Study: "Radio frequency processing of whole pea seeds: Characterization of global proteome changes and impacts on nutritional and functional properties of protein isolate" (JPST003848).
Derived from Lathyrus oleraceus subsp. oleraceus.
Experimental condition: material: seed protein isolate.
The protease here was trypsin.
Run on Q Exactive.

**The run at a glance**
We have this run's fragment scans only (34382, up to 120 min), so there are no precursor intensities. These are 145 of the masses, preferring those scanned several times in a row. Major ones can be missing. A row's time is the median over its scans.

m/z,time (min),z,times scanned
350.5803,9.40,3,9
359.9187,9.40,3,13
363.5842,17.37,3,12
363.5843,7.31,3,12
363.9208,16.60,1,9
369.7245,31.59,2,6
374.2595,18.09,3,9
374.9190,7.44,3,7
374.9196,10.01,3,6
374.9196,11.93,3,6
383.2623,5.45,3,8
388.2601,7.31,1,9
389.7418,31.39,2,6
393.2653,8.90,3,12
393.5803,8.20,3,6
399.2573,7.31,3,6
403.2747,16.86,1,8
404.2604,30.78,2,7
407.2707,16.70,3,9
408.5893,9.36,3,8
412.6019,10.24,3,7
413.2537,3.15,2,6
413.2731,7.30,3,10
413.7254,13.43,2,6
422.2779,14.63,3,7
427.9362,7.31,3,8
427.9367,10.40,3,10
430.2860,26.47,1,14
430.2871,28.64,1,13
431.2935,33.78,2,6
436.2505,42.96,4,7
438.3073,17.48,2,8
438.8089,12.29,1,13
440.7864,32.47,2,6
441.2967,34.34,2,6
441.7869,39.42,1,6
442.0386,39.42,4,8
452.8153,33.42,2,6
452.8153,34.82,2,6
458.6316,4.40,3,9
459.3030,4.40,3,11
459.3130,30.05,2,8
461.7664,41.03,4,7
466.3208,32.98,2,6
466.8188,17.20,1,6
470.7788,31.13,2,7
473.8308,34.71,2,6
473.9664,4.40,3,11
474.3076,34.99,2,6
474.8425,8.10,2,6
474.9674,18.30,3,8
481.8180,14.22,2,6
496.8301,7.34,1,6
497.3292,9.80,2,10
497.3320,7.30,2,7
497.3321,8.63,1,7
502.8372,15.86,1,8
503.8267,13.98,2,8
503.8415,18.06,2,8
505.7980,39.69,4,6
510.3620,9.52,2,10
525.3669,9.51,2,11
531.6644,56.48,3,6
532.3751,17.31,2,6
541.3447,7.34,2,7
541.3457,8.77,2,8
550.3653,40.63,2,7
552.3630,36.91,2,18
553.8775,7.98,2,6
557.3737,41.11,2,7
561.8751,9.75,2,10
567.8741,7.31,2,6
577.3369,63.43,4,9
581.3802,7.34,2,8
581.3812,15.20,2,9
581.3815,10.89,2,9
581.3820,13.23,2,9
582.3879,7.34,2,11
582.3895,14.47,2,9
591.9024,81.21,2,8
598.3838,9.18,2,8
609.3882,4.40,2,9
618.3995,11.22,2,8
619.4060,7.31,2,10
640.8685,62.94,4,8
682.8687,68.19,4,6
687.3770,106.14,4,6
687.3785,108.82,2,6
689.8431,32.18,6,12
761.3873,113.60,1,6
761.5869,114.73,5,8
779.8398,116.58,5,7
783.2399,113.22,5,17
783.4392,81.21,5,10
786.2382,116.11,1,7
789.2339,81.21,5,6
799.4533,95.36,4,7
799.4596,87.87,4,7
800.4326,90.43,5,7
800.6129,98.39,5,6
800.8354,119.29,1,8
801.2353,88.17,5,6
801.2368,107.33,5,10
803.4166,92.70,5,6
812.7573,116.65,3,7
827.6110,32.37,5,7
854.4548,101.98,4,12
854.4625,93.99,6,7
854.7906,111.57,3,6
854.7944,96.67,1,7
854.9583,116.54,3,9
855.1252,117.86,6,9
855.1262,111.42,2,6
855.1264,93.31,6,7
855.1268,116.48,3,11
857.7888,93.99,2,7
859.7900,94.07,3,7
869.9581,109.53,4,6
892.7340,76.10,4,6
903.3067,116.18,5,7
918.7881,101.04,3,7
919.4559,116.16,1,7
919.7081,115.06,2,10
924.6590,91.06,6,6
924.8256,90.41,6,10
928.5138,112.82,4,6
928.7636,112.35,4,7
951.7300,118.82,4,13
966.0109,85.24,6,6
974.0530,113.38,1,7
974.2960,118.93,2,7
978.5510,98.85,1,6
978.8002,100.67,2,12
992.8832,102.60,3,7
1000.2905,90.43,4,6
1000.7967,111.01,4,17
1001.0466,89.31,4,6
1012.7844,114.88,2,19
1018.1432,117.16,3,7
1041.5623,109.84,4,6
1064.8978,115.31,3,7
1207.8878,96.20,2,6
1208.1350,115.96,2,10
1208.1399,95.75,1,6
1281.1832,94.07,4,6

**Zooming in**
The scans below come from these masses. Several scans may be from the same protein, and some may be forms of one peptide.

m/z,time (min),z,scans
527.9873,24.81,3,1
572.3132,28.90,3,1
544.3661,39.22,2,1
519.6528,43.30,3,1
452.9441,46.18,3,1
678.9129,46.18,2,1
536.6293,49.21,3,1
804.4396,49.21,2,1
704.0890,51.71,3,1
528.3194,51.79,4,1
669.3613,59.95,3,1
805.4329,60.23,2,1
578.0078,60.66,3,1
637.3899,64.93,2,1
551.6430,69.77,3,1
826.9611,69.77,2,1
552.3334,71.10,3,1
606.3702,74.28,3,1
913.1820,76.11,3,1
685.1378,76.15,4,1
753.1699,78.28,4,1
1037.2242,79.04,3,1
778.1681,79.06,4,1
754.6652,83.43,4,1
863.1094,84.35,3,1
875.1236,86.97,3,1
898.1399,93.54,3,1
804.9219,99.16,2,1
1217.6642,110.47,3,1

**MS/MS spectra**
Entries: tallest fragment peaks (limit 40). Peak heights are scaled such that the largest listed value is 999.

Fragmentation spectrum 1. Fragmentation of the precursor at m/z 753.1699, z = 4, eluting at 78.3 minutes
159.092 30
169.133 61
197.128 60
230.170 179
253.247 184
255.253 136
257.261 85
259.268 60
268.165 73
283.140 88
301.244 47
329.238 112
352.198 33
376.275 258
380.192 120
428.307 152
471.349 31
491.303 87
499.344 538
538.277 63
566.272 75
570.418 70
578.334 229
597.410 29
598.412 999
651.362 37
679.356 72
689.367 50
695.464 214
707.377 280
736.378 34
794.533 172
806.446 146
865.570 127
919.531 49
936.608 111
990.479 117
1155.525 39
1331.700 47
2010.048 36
Peak annotations: 159.092 W immonium, 169.133 internal VP-CO, 197.128 internal VP, 230.170 intact tag, 268.165 internal AVP, 283.140 internal PGQ, 301.244 a1, 329.238 b1, 376.275 y1, 380.192 internal PPGQ, 428.307 b2, 471.349 a3, 491.303 y2, 499.344 b3, 566.272 internal PPGQW, 570.418 a4, 578.334 y3, 598.412 b4, 679.356 internal PPGQWI, 689.367 y4-H2O, 695.464 b5, 707.377 y4, 794.533 b6, 806.446 y5, 865.570 b7, 919.531 y6, 936.608 b8, 1331.700 y12-CH4SO, 2010.048 y18-CH4SO
Peptide call: (tmt)-VVAVPVAAPPGQWIGAGGSM(ox)IVESDK(tmt) - 0.98
From: CBS domain-containing protein (KIW84_058323, A0A9D4X4N2)

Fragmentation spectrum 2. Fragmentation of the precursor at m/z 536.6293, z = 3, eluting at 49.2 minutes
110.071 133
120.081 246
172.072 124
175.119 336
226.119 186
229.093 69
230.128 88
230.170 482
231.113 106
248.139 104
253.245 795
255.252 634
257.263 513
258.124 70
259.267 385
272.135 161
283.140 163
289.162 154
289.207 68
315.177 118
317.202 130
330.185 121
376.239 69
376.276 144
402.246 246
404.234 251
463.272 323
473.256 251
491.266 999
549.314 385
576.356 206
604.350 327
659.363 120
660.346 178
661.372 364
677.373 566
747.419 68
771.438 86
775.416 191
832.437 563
Peak annotations: 120.081 F immonium, 172.072 internal GN, 175.119 y1, 229.093 internal GNG, 230.170 intact tag, 272.135 y2-NH3, 289.162 y2, 289.207 a1, 317.202 b1, 376.239 a2, 402.246 y3, 404.234 b2, 463.272 a3, 473.256 b3-H2O, 491.266 b3, 549.314 y4, 576.356 a4, 604.350 b4, 660.346 y5-NH3, 661.372 b5, 677.373 y5, 747.419 a6, 775.416 b6, 832.437 b7
Peptide call: (tmt)-SSSIGNGVQFLNR - 0.99
From: Sucrose synthase 2 (SUS2, O24301)

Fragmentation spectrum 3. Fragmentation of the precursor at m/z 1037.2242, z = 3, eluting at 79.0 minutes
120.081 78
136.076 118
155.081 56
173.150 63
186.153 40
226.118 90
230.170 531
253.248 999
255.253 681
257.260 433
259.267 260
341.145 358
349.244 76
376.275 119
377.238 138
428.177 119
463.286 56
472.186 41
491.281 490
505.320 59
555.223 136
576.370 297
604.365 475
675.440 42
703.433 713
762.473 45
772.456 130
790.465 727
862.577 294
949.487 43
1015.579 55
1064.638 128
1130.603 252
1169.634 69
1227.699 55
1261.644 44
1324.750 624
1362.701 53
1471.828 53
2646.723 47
Peak annotations: 120.081 F immonium, 136.076 Y immonium, 155.081 internal PG, 226.118 internal PGA, 230.170 intact tag, 341.145 internal PGAD, 349.244 a1, 376.275 y1, 377.238 b1, 463.286 a2, 472.186 internal PGADM, 491.281 b2, 505.320 y2, 576.370 a3, 604.365 b3, 675.440 a4, 703.433 b4, 762.473 a5, 772.456 b5-H2O, 790.465 b5, 862.577 y3, 949.487 internal PYSDK(tmt)E, 1015.579 b8, 1064.638 y5, 1130.603 b9, 1227.699 y6, 1261.644 b10, 1324.750 y7, 1362.701 b11, 1471.828 y8
Peptide call: (tmt)-FNIVSPGADMTIYFPYSDK(tmt)EK(tmt) - 0.99
From: Sucrose synthase 2 (SUS2, O24301)

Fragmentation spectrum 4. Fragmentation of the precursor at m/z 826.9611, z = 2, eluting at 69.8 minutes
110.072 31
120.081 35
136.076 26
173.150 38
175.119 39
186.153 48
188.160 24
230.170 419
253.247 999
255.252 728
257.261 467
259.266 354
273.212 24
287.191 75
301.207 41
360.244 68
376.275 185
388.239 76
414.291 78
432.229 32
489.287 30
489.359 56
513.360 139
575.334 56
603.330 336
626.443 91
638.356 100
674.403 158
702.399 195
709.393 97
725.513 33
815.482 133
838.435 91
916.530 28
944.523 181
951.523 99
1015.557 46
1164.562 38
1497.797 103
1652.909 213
Peak annotations: 230.170 intact tag, 287.191 b1, 360.244 a2, 376.275 y1, 388.239 b2, 489.287 b3, 489.359 y2, 575.334 a4, 603.330 b4, 638.356 y3, 674.403 a5, 702.399 b5, 709.393 y4, 815.482 b6, 838.435 y5, 916.530 a7, 944.523 b7, 951.523 y6, 1015.557 b8, 1164.562 b9, 1652.909 parent
Peptide call: [+229.1629]-GTTNVLEAC[+45.9877]LK[+229.1629] - 0.90
From: NAD-dependent epimerase/dehydratase domain-containing protein (KIW84_076980, A0A9D4VZ76)

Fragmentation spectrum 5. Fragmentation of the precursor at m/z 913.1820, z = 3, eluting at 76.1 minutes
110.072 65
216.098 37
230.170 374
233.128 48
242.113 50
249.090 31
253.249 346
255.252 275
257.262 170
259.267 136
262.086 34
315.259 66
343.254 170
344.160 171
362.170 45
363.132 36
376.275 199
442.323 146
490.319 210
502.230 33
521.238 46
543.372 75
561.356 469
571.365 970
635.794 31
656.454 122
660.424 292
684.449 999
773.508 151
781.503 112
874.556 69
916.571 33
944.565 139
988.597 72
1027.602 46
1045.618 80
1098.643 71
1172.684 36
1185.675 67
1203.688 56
Peak annotations: 216.098 internal NT, 230.170 intact tag, 249.090 internal TM(ox), 262.086 internal M(ox)N, 315.259 a1, 343.254 b1, 344.160 internal PYT-H2O, 362.170 internal PYT, 363.132 internal TM(ox)N, 376.275 y1, 442.323 b2, 490.319 y2, 543.372 a3, 561.356 y3, 571.365 b3, 656.454 a4, 660.424 y4, 684.449 b4, 773.508 y5, 781.503 b5, 874.556 y6, 916.571 a6, 944.565 b6, 988.597 y7, 1027.602 b7-H2O, 1045.618 b7, 1098.643 b8-H2O, 1172.684 y9-CH4SO, 1185.675 b9-H2O, 1203.688 b9
Peptide call: (tmt)-LVEIPYTASLGQTM(ox)NTLVANK(tmt) - 0.99
From: CBS domain-containing protein (KIW84_058323, A0A9D4X4N2)

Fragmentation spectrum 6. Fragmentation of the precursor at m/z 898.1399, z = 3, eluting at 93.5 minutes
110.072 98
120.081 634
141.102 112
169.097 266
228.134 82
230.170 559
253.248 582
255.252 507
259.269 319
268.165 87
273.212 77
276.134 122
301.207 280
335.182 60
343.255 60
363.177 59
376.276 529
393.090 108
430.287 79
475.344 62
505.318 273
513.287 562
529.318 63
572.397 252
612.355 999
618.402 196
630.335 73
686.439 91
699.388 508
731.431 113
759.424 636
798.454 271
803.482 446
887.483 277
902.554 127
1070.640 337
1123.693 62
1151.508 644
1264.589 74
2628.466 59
Peak annotations: 120.081 F immonium, 141.102 internal PA-CO, 169.097 internal PA, 228.134 internal LN, 230.170 intact tag, 268.165 internal PAV, 273.212 a1, 276.134 internal FQ, 301.207 b1, 376.276 y1, 393.090 internal QC[+45.9877]D, 505.318 y2, 513.287 b3, 612.355 b4, 618.402 y3, 731.431 a5, 759.424 b5, 803.482 y5, 887.483 b6, 902.554 y6, 1070.640 y8, 1151.508 b8, 1264.589 b9
Peptide call: [+229.1629]-APDVFQC[+45.9877]DLLNMPAVGQLEK[+229.1629] - 0.90
From: Eukaryotic translation initiation factor 3 subunit M (KIW84_011694, A0A9D5BFP1)

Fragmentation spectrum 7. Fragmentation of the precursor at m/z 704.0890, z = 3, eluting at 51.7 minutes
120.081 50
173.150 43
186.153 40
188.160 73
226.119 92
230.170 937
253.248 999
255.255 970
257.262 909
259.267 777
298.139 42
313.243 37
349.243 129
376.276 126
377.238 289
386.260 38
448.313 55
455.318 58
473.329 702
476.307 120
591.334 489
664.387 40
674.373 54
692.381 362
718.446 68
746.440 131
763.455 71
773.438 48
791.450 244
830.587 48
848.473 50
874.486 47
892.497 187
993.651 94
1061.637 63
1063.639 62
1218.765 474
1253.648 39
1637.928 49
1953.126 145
Peak annotations: 120.081 F immonium, 230.170 intact tag, 349.243 a1, 376.276 y1, 377.238 b1, 448.313 a2, 455.318 y2-H2O, 473.329 y2, 476.307 b2, 591.334 b3, 664.387 a4, 674.373 b4-H2O, 692.381 b4, 746.440 internal PQYK(tmt), 763.455 a5, 773.438 b5-H2O, 791.450 b5, 830.587 y3, 874.486 b6-H2O, 892.497 b6, 993.651 y4, 1218.765 y6, 1637.928 b10
Peptide call: (tmt)-FVDTVTPQYK(tmt)PK(tmt) - 0.99
From: ATP synthase subunit d, mitochondrial (KIW84_065019, A0A9D4WDD3)

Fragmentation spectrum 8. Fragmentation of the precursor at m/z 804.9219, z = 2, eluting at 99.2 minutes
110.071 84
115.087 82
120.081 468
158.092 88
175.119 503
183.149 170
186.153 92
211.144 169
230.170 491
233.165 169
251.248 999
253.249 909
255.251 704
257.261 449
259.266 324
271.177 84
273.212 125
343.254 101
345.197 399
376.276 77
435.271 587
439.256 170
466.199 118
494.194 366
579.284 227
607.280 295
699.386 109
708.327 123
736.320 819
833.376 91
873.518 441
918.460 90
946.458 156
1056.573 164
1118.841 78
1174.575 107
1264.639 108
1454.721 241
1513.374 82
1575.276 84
Peak annotations: 120.081 F immonium, 158.092 y1-NH3, 175.119 y1, 183.149 internal PL-CO, 211.144 internal PL, 230.170 intact tag, 271.177 y2-NH3, 345.197 b1, 435.271 y3, 439.256 internal PLLD, 466.199 a2, 494.194 b2, 579.284 a3, 607.280 b3, 708.327 a4, 736.320 b4, 833.376 b5, 873.518 y7, 918.460 a6, 946.458 b6, 1174.575 b8, 1264.639 y10
Peptide call: [+229.1629]-DC[+45.9877]LEPLLDFLR - 0.90
From: Sucrose synthase 2 (SUS2, O24301)

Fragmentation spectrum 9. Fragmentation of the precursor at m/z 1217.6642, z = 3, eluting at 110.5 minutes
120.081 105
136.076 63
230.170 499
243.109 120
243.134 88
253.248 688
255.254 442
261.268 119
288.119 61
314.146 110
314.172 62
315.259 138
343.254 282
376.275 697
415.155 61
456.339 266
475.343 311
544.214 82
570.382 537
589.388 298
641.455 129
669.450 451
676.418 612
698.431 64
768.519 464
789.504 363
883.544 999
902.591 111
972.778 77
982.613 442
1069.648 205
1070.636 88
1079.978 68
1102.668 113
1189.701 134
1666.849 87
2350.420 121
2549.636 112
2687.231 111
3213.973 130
Peak annotations: 120.081 F immonium, 136.076 Y immonium, 230.170 intact tag, 243.109 internal NQ, 243.134 internal IE, 288.119 internal SAE, 314.146 internal NQA, 314.172 internal VVD, 315.259 a1, 343.254 b1, 376.275 y1, 456.339 b2, 475.343 y2, 570.382 b3, 589.388 y3, 641.455 a4, 669.450 b4, 676.418 y4, 768.519 b5, 789.504 y5, 883.544 b6, 902.591 y6, 982.613 b7, 1069.648 b8, 1102.668 y8, 1189.701 y9
Peptide call: (tmt)-ILNVVDVSYGGENGFNQAIELSAEILSNVK(tmt) - 0.99
From: Ethylene-responsive transcription factor 13 (KIW84_013405, A0A9D5BKB0)

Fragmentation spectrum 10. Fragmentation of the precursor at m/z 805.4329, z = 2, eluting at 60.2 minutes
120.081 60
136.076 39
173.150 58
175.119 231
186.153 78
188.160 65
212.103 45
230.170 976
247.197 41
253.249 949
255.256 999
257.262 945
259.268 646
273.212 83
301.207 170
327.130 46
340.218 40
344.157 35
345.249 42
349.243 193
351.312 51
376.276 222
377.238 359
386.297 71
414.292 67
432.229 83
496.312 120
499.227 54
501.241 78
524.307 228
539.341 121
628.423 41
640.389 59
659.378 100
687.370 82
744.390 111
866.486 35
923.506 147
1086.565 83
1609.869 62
Peak annotations: 120.081 F immonium, 136.076 Y immonium, 230.170 intact tag, 349.243 a1, 376.276 y1, 377.238 b1, 496.312 a2, 524.307 b2, 539.341 y2, 640.389 y3, 659.378 a3, 687.370 b3, 744.390 b4, 866.486 y5, 923.506 y6, 1086.565 y7, 1609.869 parent
Peptide call: (tmt)-FFYGPETYK(tmt) - 0.90
From: Phosphoribulokinase (KIW84_024088, A0A9D4YIG8)

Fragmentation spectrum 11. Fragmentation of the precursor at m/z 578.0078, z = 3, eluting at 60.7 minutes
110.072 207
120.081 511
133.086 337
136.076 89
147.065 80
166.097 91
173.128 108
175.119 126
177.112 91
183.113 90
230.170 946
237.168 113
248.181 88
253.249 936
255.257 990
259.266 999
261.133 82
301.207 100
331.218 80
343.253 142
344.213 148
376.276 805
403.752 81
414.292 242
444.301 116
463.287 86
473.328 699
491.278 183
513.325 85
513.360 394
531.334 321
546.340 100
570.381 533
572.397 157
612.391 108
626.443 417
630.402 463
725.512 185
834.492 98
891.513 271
Peak annotations: 120.081 F immonium, 230.170 intact tag, 237.168 y2++, 343.253 b1, 376.276 y1, 444.301 b2, 473.328 y2, 513.325 b3-H2O, 531.334 b3, 570.381 y3, 612.391 b4-H2O, 630.402 b4, 834.492 b6, 891.513 b7
Peptide call: (tmt)-LTSVFGGAAEPPK(tmt) - 0.99
From: Phosphoribulokinase (KIW84_024088, A0A9D4YIG8)

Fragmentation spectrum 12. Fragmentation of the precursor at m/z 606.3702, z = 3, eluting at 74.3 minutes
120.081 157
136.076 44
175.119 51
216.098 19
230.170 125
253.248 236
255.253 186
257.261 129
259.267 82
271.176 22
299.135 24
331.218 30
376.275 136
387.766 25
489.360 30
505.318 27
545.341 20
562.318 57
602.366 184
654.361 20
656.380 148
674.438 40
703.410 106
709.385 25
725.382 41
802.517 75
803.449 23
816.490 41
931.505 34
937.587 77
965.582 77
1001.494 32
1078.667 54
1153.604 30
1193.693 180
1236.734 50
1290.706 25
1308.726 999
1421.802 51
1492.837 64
Peak annotations: 120.081 F immonium, 230.170 intact tag, 331.218 b1, 376.275 y1, 489.360 y2, 656.380 b4, 674.438 y4, 803.449 b5, 931.505 b6
Peptide call: (tmt)-TPLDFQLVGQIK(tmt) - 0.99
From: PH domain-containing protein (KIW84_025116, A0A9D4YHF3)
Another precursor seems to contribute: (tmt)-K(tmt)SQYLDDIAILTGGTVIR, 4+, precursor 606.11. Ions: 175.119 y1, 545.341 y5, 602.366 y6, 703.410 y7, 802.517 b3, 816.490 y8, 965.582 b4, 1078.667 b5, 1193.693 b6, 1308.726 b7, 1421.802 b8, 1492.837 b9

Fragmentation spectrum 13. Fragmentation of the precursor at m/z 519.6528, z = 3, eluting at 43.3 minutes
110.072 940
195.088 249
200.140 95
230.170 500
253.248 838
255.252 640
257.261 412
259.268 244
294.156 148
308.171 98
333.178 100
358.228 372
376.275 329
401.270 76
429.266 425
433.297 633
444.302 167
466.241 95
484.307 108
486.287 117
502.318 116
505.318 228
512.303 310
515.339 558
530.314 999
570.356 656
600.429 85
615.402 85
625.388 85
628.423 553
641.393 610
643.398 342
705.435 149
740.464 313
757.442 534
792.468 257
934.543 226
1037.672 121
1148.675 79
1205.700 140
Peak annotations: 110.072 H immonium, 230.170 intact tag, 376.275 y1, 444.302 b2, 505.318 y2, 515.339 b3, 600.429 a4, 628.423 b4, 705.435 y4, 792.468 y5
Peptide call: (tmt)-LTALHSSIEK(tmt) - 0.99
From: Sucrose synthase 2 (SUS2, O24301)
Another precursor seems to contribute: (tmt)-QATINIGTIGHVAHGK(tmt), 4+, precursor 519.56. Ions: 429.266 b2, 433.297 y2, 530.314 b3, 570.356 y3, 641.393 y4, 643.398 b4, 740.464 y5, 757.442 b5, 934.543 y7, 1148.675 y9, 1205.700 y10

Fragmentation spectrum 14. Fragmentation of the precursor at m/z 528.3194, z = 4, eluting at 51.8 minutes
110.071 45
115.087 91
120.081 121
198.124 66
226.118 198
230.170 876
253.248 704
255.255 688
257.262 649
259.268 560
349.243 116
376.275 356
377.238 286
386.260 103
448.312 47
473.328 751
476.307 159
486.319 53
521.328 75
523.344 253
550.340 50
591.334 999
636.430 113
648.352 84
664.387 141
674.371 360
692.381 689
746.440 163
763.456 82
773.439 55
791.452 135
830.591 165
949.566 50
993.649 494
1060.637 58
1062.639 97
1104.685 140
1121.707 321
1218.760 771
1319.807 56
Same neutral mass as scan 7, in a different charge state and at about the same time. Recurring here: that scan's b3, b4, b5, y1, y2, y3, y4 and y6.
Peak annotations: 120.081 F immonium, 198.124 internal PQ-CO, 226.118 internal PQ, 230.170 intact tag, 349.243 a1, 376.275 y1, 377.238 b1, 448.312 a2, 473.328 y2, 476.307 b2, 521.328 internal YK(tmt), 591.334 b3, 664.387 a4, 674.371 b4-H2O, 692.381 b4, 746.440 internal PQYK(tmt), 763.456 a5, 773.439 b5-H2O, 791.452 b5, 830.591 y3, 993.649 y4, 1104.685 y5-NH3, 1121.707 y5, 1218.760 y6, 1319.807 y7
Peptide call: (tmt)-FVDTVTPQYK(tmt)PK(tmt) - 0.99
From: ATP synthase subunit d, mitochondrial (KIW84_065019, A0A9D4WDD3)

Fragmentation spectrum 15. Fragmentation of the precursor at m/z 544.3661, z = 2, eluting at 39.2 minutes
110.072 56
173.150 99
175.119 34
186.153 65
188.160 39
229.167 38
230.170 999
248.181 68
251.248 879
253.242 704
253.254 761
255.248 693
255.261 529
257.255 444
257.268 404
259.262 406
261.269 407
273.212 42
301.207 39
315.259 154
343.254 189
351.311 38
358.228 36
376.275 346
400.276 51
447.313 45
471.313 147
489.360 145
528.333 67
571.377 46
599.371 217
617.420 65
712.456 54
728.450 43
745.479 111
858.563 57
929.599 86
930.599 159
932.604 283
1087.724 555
Peak annotations: 230.170 intact tag, 376.275 y1, 400.276 b2, 471.313 b3, 489.360 y2, 528.333 b4, 571.377 a5, 599.371 b5, 617.420 y4, 712.456 b6, 1087.724 parent
Peptide call: (tmt)-VAAGALK(tmt) - 0.65
From: histidine kinase (KIW84_052902, A0A9D4WNV0), if the peptide is right

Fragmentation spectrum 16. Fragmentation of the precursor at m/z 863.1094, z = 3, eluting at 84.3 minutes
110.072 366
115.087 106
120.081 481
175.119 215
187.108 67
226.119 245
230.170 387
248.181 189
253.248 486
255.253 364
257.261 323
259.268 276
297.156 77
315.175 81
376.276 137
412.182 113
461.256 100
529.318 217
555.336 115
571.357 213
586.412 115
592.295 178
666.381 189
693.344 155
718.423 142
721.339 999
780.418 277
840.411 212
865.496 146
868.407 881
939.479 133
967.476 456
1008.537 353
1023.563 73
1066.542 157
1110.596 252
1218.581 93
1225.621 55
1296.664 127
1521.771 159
Peak annotations: 120.081 F immonium, 175.119 y1, 187.108 internal SV, 226.119 internal PQ, 230.170 intact tag, 297.156 internal PQA, 412.182 internal PQAD, 461.256 b3, 571.357 y5, 592.295 b4, 693.344 a5, 718.423 y6, 721.339 b5, 840.411 a6, 865.496 y7, 868.407 b6, 939.479 a7, 967.476 b7, 1023.563 y9, 1066.542 b8, 1110.596 y10, 1225.621 y11, 1296.664 y12, 1521.771 y14
Peptide call: (tmt)-SGSMEFVVPQADSSAFFPISVR - 0.99
From: a variant or close relative of Coatomer subunit delta (KIW84_066192, A0A9D4WGA5)

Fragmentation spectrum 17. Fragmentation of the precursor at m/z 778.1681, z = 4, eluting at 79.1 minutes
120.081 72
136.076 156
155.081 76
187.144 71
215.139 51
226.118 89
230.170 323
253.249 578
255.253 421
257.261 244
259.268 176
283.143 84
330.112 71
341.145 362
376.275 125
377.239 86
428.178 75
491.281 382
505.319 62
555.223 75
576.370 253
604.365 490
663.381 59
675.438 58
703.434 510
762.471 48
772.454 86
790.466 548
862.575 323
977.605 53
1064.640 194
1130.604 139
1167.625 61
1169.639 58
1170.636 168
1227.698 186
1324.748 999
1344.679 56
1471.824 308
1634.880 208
Same neutral mass as scan 3, at another charge and at about the same time. Shared peaks include that scan's b9, y1, y2, y3, y5, y6, y7 and y8.
Peak annotations: 120.081 F immonium, 136.076 Y immonium, 155.081 internal PG, 187.144 internal TI-CO, 215.139 internal TI, 226.118 internal PGA, 230.170 intact tag, 341.145 internal PGAD, 376.275 y1, 377.239 b1, 491.281 b2, 505.319 y2, 576.370 a3, 604.365 b3, 675.438 a4, 703.434 b4, 762.471 a5, 772.454 b5-H2O, 790.466 b5, 862.575 y3, 977.605 y4, 1064.640 y5, 1130.604 b9, 1227.698 y6, 1324.748 y7, 1344.679 b11-H2O, 1471.824 y8, 1634.880 y9
Peptide call: (tmt)-FNIVSPGADMTIYFPYSDK(tmt)EK(tmt) - 0.99
From: Sucrose synthase 2 (SUS2, O24301)

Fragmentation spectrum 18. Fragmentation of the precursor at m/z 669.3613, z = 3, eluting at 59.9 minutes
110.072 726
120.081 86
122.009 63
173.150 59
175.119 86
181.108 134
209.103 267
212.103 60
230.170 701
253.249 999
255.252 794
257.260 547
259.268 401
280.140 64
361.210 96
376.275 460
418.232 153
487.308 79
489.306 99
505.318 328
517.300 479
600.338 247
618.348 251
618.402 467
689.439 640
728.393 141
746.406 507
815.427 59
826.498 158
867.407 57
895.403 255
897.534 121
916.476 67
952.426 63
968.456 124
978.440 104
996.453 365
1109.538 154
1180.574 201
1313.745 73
Peak annotations: 110.072 H immonium, 181.108 internal AH-CO, 209.103 internal AH, 230.170 intact tag, 280.140 internal AHA, 361.210 b1, 376.275 y1, 418.232 b2, 487.308 y2-H2O, 489.306 a3, 505.318 y2, 517.300 b3, 600.338 b4-H2O, 618.348 b4, 618.402 y3, 689.439 y4, 728.393 b5-H2O, 746.406 b5, 826.498 y5, 867.407 a6, 895.403 b6, 897.534 y6, 968.456 a7, 978.440 b7-H2O, 996.453 b7, 1109.538 b8, 1180.574 b9
Peptide call: [+229.1629]-MGVTQC[+45.9877]TIAHALEK[+229.1629] - 0.90
From: Sucrose synthase 2 (SUS2, O24301)

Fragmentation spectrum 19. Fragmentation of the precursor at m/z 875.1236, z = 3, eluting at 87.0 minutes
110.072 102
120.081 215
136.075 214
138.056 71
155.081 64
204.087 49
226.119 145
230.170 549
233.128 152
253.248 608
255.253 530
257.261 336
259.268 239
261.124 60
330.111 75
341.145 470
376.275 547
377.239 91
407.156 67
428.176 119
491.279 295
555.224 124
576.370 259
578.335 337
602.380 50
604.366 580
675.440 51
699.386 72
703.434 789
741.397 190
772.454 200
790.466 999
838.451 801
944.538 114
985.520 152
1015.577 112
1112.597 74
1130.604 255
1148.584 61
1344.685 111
Compared with scan 17, the neutral mass is about 486.29 Da lighter. Recurring here: that scan's b1, b2, b3, b4, b5, b9 and y1. Moved by the same mass: that scan's y5 to 578.335 (y3 here), y6 to 741.397 (y4 here), y7 to 838.451 (y5 here), y8 to 985.520 (y6 here), y9 to 1148.584 (y7 here).
Peak annotations: 120.081 F immonium, 136.075 Y immonium, 155.081 internal PG, 226.119 internal PGA, 230.170 intact tag, 233.128 internal PY-CO, 261.124 internal PY, 341.145 internal PGAD, 376.275 y1, 377.239 b1, 491.279 b2, 576.370 a3, 578.335 y3, 604.366 b3, 675.440 a4, 703.434 b4, 741.397 y4, 772.454 b5-H2O, 790.466 b5, 838.451 y5, 944.538 b7, 985.520 y6, 1015.577 b8, 1112.597 b9-H2O, 1130.604 b9, 1148.584 y7, 1344.685 b11-H2O
Peptide call: (tmt)-FNIVSPGADMTIYFPYSDK(tmt) - 0.99
From: Sucrose synthase 2 (SUS2, O24301)

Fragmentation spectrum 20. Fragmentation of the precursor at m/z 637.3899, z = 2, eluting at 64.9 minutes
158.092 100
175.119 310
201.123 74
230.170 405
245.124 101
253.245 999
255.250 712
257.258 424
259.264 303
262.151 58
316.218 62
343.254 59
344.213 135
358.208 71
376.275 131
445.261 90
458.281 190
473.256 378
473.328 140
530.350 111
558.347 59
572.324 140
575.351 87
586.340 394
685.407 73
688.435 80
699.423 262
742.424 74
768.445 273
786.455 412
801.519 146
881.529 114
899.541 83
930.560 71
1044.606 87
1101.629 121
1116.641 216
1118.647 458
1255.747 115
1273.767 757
Peak annotations: 158.092 y1-NH3, 175.119 y1, 230.170 intact tag, 245.124 y2-NH3, 262.151 y2, 316.218 a1, 344.213 b1, 358.208 y3-NH3, 445.261 a2, 473.256 b2, 558.347 a3, 575.351 y5, 586.340 b3, 688.435 y6, 699.423 b4, 768.445 b5-H2O, 786.455 b5, 801.519 y7, 881.529 b6-H2O, 899.541 b6, 930.560 y8, 1273.767 parent
Peptide call: (tmt)-NELISLLSR - 0.95
From: Sucrose synthase 2 (SUS2, O24301)

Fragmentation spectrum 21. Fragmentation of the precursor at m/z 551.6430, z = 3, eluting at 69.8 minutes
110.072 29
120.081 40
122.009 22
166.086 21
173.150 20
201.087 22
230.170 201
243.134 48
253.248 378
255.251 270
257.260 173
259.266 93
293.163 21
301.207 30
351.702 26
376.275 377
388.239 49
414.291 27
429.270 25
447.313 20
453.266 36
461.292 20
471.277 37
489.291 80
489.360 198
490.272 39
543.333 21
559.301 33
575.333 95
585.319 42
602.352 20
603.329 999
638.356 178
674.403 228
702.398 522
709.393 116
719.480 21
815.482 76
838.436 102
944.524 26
The same neutral mass as scan 4, in a different charge state and at about the same time. Shared peaks include that scan's b5, b6, b7, y1, y2, y3, y4 and y5.
Peak annotations: 201.087 internal EA, 230.170 intact tag, 243.134 internal LE, 376.275 y1, 388.239 b2, 461.292 a3, 471.277 b3-H2O, 489.291 b3, 489.360 y2, 575.333 a4, 585.319 b4-H2O, 603.329 b4, 638.356 y3, 674.403 a5, 702.398 b5, 709.393 y4, 815.482 b6, 838.436 y5, 944.524 b7
Peptide call: [+229.1629]-GTTNVLEAC[+45.9877]LK[+229.1629] - 0.90
From: NAD-dependent epimerase/dehydratase domain-containing protein (KIW84_076980, A0A9D4VZ76)

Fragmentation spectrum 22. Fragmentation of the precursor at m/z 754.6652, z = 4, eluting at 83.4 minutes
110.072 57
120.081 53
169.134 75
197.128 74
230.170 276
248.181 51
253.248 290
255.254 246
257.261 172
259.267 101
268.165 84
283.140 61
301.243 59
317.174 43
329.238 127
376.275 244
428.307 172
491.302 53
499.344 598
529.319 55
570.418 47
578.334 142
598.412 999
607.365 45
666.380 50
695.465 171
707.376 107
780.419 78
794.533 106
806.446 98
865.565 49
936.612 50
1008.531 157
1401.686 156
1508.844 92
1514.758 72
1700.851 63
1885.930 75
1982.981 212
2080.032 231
Peak annotations: nothing assigned
Peptide call: unknown

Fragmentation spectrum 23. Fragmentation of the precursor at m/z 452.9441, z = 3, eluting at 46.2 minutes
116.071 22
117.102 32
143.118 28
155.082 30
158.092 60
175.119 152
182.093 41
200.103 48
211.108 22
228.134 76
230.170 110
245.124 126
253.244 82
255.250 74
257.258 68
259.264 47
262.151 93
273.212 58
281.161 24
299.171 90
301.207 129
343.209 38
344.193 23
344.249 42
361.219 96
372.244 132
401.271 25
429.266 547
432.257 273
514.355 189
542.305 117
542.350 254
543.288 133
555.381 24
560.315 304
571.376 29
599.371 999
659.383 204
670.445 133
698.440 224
Peak annotations: 158.092 y1-NH3, 175.119 y1, 200.103 internal QA, 228.134 internal VQ, 230.170 intact tag, 245.124 y2-NH3, 262.151 y2, 273.212 a1, 299.171 internal VQA, 301.207 b1, 343.209 y3-H2O, 344.193 y3-NH3, 344.249 a2, 361.219 y3, 372.244 b2, 401.271 a3, 429.266 b3, 432.257 y4, 514.355 a4, 542.305 y5-H2O, 542.350 b4, 543.288 y5-NH3, 560.315 y5, 571.376 a5, 599.371 b5, 659.383 y6, 670.445 a6, 698.440 b6
Peptide call: (tmt)-AAGIGVVQAVSR - 0.99
From: Outer envelope pore protein 16-2, chloroplastic (KIW84_040881, A0A9D5AQE3)

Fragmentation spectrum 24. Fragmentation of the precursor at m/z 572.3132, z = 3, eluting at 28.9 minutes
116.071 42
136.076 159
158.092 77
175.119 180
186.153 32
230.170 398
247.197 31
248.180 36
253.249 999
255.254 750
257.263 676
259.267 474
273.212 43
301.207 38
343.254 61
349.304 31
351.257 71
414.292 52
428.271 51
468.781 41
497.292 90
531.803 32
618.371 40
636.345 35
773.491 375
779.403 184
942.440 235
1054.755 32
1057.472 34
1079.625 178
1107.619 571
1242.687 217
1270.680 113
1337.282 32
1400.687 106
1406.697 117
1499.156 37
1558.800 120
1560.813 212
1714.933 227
Peak annotations: 136.076 Y immonium, 158.092 y1-NH3, 175.119 y1, 230.170 intact tag, 273.212 a1, 301.207 b1, 468.781 b4++, 497.292 b5++, 773.491 b3, 942.440 y8, 1057.472 y9, 1079.625 a6, 1107.619 b6, 1242.687 a7, 1270.680 b7, 1714.933 parent
Peptide call: (tmt)-AK(tmt)DYGNYAQAR - 0.99
From: Oleosin (KIW84_050867, A0A9D4WKG4)

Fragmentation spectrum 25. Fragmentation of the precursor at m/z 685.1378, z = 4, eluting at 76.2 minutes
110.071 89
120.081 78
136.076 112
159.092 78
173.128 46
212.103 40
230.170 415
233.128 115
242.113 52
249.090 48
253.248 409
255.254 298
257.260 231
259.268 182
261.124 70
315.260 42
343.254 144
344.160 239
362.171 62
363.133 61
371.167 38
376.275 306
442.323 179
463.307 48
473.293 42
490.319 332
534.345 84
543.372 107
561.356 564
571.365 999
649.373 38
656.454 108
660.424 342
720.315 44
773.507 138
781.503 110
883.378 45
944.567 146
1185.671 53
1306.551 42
Same neutral mass as scan 5, at another charge and at about the same time. Recurring here: scan 5's b3, b5, b6, y1, y2, y3, y4 and y5.
Peak annotations: 136.076 Y immonium, 230.170 intact tag, 233.128 internal PY-CO, 249.090 internal TM(ox), 261.124 internal PY, 315.260 a1, 343.254 b1, 344.160 internal PYT-H2O, 362.171 internal PYT, 363.133 internal TM(ox)N, 376.275 y1, 442.323 b2, 473.293 y2-NH3, 490.319 y2, 543.372 a3, 561.356 y3, 571.365 b3, 660.424 y4, 773.507 y5, 781.503 b5, 944.567 b6, 1185.671 b9-H2O
Peptide call: (tmt)-LVEIPYTASLGQTM(ox)NTLVANK(tmt) - 0.99
From: CBS domain-containing protein (KIW84_058323, A0A9D4X4N2)

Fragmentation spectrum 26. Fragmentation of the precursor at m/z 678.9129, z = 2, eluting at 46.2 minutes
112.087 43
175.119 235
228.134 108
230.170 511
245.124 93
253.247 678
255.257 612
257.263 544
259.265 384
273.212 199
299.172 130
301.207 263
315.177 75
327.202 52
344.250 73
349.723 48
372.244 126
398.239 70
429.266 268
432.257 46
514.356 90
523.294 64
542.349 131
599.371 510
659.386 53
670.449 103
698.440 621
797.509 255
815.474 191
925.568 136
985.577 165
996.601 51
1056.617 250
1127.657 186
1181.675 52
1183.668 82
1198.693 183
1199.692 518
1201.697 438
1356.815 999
Same neutral mass as scan 23, at another charge and at about the same time. The peaks in common include that scan's b2, b3, b4, b5, b6, y1, y4 and y6.
Peak annotations: 112.087 R-NH3 immonium, 175.119 y1, 228.134 internal GIG, 230.170 intact tag, 245.124 y2-NH3, 273.212 a1, 299.172 internal VQA, 301.207 b1, 327.202 internal VVQ, 344.250 a2, 372.244 b2, 398.239 internal VVQA, 429.266 b3, 432.257 y4, 514.356 a4, 542.349 b4, 599.371 b5, 659.386 y6, 670.449 a6, 698.440 b6, 797.509 b7, 815.474 y8, 925.568 b8, 985.577 y10, 996.601 b9, 1056.617 y11, 1356.815 parent
Peptide call: (tmt)-AAGIGVVQAVSR - 0.99
From: Outer envelope pore protein 16-2, chloroplastic (KIW84_040881, A0A9D5AQE3)

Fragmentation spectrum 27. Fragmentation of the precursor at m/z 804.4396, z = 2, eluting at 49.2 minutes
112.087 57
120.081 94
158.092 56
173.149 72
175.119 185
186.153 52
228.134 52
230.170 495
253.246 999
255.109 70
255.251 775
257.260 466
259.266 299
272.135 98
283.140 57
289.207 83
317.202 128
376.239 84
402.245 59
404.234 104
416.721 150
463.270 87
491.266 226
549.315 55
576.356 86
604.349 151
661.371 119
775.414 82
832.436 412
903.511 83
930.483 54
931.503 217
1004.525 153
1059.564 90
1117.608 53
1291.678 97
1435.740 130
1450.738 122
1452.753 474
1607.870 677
Same neutral mass as scan 2, at another charge and at about the same time. Shared peaks include scan 2's b3, b4, b5, b6, b7, y1, y3 and y4.
Peak annotations: 112.087 R-NH3 immonium, 120.081 F immonium, 158.092 y1-NH3, 175.119 y1, 230.170 intact tag, 272.135 y2-NH3, 289.207 a1, 317.202 b1, 376.239 a2, 402.245 y3, 404.234 b2, 463.270 a3, 491.266 b3, 549.315 y4, 576.356 a4, 604.349 b4, 661.371 b5, 775.414 b6, 832.436 b7, 903.511 a8, 930.483 y8-NH3, 931.503 b8, 1004.525 y9, 1059.564 b9, 1117.608 y10, 1291.678 y12, 1607.870 parent
Peptide call: (tmt)-SSSIGNGVQFLNR - 0.99
From: Sucrose synthase 2 (SUS2, O24301)

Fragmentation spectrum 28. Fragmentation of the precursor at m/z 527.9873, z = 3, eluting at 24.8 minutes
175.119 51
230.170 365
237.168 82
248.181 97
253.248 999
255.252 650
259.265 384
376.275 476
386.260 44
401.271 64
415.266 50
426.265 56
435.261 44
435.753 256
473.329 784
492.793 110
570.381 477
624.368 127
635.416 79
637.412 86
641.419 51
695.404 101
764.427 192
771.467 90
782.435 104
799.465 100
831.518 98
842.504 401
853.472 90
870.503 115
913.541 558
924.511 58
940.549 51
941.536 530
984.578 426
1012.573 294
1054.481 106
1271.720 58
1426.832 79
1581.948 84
Peak annotations: 230.170 intact tag, 237.168 y2++, 376.275 y1, 426.265 b2-NH3, 435.753 b7++, 473.329 y2, 570.381 y3, 624.368 b4-NH3, 641.419 y4, 695.404 b5-NH3, 771.467 a6, 782.435 b6-NH3, 799.465 b6, 842.504 a7, 853.472 b7-NH3, 870.503 b7, 913.541 a8, 924.511 b8-NH3, 941.536 b8, 984.578 a9, 1012.573 b9, 1581.948 parent
Peptide call: (tmt)-GRPTASAAAPPK(tmt) - 0.99
From: Coatomer subunit delta (KIW84_066192, A0A9D4WGA5)

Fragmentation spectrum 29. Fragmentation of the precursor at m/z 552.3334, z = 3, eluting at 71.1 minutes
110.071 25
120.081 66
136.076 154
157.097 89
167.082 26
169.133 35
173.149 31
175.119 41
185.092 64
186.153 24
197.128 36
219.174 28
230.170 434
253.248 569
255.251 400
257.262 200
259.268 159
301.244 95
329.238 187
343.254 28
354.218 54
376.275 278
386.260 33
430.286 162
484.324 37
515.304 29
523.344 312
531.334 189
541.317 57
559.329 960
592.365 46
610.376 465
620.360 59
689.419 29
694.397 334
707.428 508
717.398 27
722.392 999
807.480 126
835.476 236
Peak annotations: 120.081 F immonium, 136.076 Y immonium, 157.097 internal PS-CO, 167.082 internal PS-H2O, 185.092 internal PS, 230.170 intact tag, 301.244 a1, 329.238 b1, 354.218 y4++, 376.275 y1, 430.286 b2, 523.344 y2, 531.334 a3, 541.317 b3-H2O, 559.329 b3, 592.365 y3-H2O, 610.376 y3, 689.419 y4-H2O, 694.397 a4, 707.428 y4, 722.392 b4, 807.480 a5, 835.476 b5
Peptide call: (tmt)-VTEYIIPSFK(tmt) - 0.99
From: Eukaryotic translation initiation factor 3 subunit M (KIW84_011694, A0A9D5BFP1)

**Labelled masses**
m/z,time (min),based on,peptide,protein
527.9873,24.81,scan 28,(tmt)-GRPTASAAAPPK(tmt),Coatomer subunit delta (A0A9D4WGA5)
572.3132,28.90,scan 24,(tmt)-AK(tmt)DYGNYAQAR,Oleosin (A0A9D4WKG4)
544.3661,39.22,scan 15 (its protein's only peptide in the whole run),(tmt)-VAAGALK(tmt) (uncertain),"histidine kinase (A0A9D4WNV0), if the peptide is right (rests on one peptide)"
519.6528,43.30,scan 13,(tmt)-LTALHSSIEK(tmt),SUS2
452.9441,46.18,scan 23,(tmt)-AAGIGVVQAVSR,"Outer envelope pore protein 16-2, chloroplastic (A0A9D5AQE3)"
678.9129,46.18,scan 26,(tmt)-AAGIGVVQAVSR,"Outer envelope pore protein 16-2, chloroplastic (A0A9D5AQE3)"
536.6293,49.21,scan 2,(tmt)-SSSIGNGVQFLNR,SUS2
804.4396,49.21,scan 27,(tmt)-SSSIGNGVQFLNR,SUS2
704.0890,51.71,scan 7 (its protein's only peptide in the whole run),(tmt)-FVDTVTPQYK(tmt)PK(tmt),"ATP synthase subunit d, mitochondrial (A0A9D4WDD3) (rests on one peptide)"
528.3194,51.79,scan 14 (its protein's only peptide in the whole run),(tmt)-FVDTVTPQYK(tmt)PK(tmt),"ATP synthase subunit d, mitochondrial (A0A9D4WDD3) (rests on one peptide)"
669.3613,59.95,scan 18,[+229.1629]-MGVTQC[+45.9877]TIAHALEK[+229.1629],SUS2
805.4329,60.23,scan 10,(tmt)-FFYGPETYK(tmt),Phosphoribulokinase (A0A9D4YIG8)
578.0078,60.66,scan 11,(tmt)-LTSVFGGAAEPPK(tmt),Phosphoribulokinase (A0A9D4YIG8)
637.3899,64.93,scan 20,(tmt)-NELISLLSR,SUS2
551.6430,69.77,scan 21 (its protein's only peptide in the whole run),[+229.1629]-GTTNVLEAC[+45.9877]LK[+229.1629],NAD-dependent epimerase/dehydratase domain-containing protein (A0A9D4VZ76) (rests on one peptide)
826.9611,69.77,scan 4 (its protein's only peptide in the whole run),[+229.1629]-GTTNVLEAC[+45.9877]LK[+229.1629],NAD-dependent epimerase/dehydratase domain-containing protein (A0A9D4VZ76) (rests on one peptide)
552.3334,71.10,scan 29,(tmt)-VTEYIIPSFK(tmt),Eukaryotic translation initiation factor 3 subunit M (A0A9D5BFP1)
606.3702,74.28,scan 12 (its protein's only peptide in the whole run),(tmt)-TPLDFQLVGQIK(tmt),PH domain-containing protein (A0A9D4YHF3) (rests on one peptide)
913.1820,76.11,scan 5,(tmt)-LVEIPYTASLGQTM(ox)NTLVANK(tmt),CBS domain-containing protein (A0A9D4X4N2)
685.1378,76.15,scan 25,(tmt)-LVEIPYTASLGQTM(ox)NTLVANK(tmt),CBS domain-containing protein (A0A9D4X4N2)
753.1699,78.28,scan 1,(tmt)-VVAVPVAAPPGQWIGAGGSM(ox)IVESDK(tmt),CBS domain-containing protein (A0A9D4X4N2)
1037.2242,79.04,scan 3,(tmt)-FNIVSPGADMTIYFPYSDK(tmt)EK(tmt),SUS2
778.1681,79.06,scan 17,(tmt)-FNIVSPGADMTIYFPYSDK(tmt)EK(tmt),SUS2
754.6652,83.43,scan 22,unknown,-
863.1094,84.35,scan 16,(tmt)-SGSMEFVVPQADSSAFFPISVR,a variant or close relative of Coatomer subunit delta (A0A9D4WGA5)
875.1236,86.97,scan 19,(tmt)-FNIVSPGADMTIYFPYSDK(tmt),SUS2
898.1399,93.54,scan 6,[+229.1629]-APDVFQC[+45.9877]DLLNMPAVGQLEK[+229.1629],Eukaryotic translation initiation factor 3 subunit M (A0A9D5BFP1)
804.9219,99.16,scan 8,[+229.1629]-DC[+45.9877]LEPLLDFLR,SUS2
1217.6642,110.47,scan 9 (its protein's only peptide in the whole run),(tmt)-ILNVVDVSYGGENGFNQAIELSAEILSNVK(tmt),Ethylene-responsive transcription factor 13 (A0A9D5BKB0) (rests on one peptide)

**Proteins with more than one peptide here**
- Scans 1, 5 and 25: 2 peptides of CBS domain-containing protein (KIW84_058323, A0A9D4X4N2). These scans cover residues 37-83 of its 387 residues.
- Scans 2, 3, 8, 13, 17, 18, 19, 20 and 27: 7 peptides of Sucrose synthase 2 (SUS2, O24301). These scans cover residues 26-34, 153-165, 176-186, 430-443, 522-542 and 544-553 of its 809 residues.
- Scans 6 and 29: 2 peptides of Eukaryotic translation initiation factor 3 subunit M (KIW84_011694, A0A9D5BFP1). These scans cover residues 151-160 and 233-252 of its 410 residues.
- Scans 10 and 11: 2 peptides of Phosphoribulokinase (KIW84_024088, A0A9D4YIG8). These scans cover residues 84-96 and 316-324 of its 410 residues.
- Scans 16 and 28: 2 peptides of Coatomer subunit delta (KIW84_066192, A0A9D4WGA5) or of its close relatives.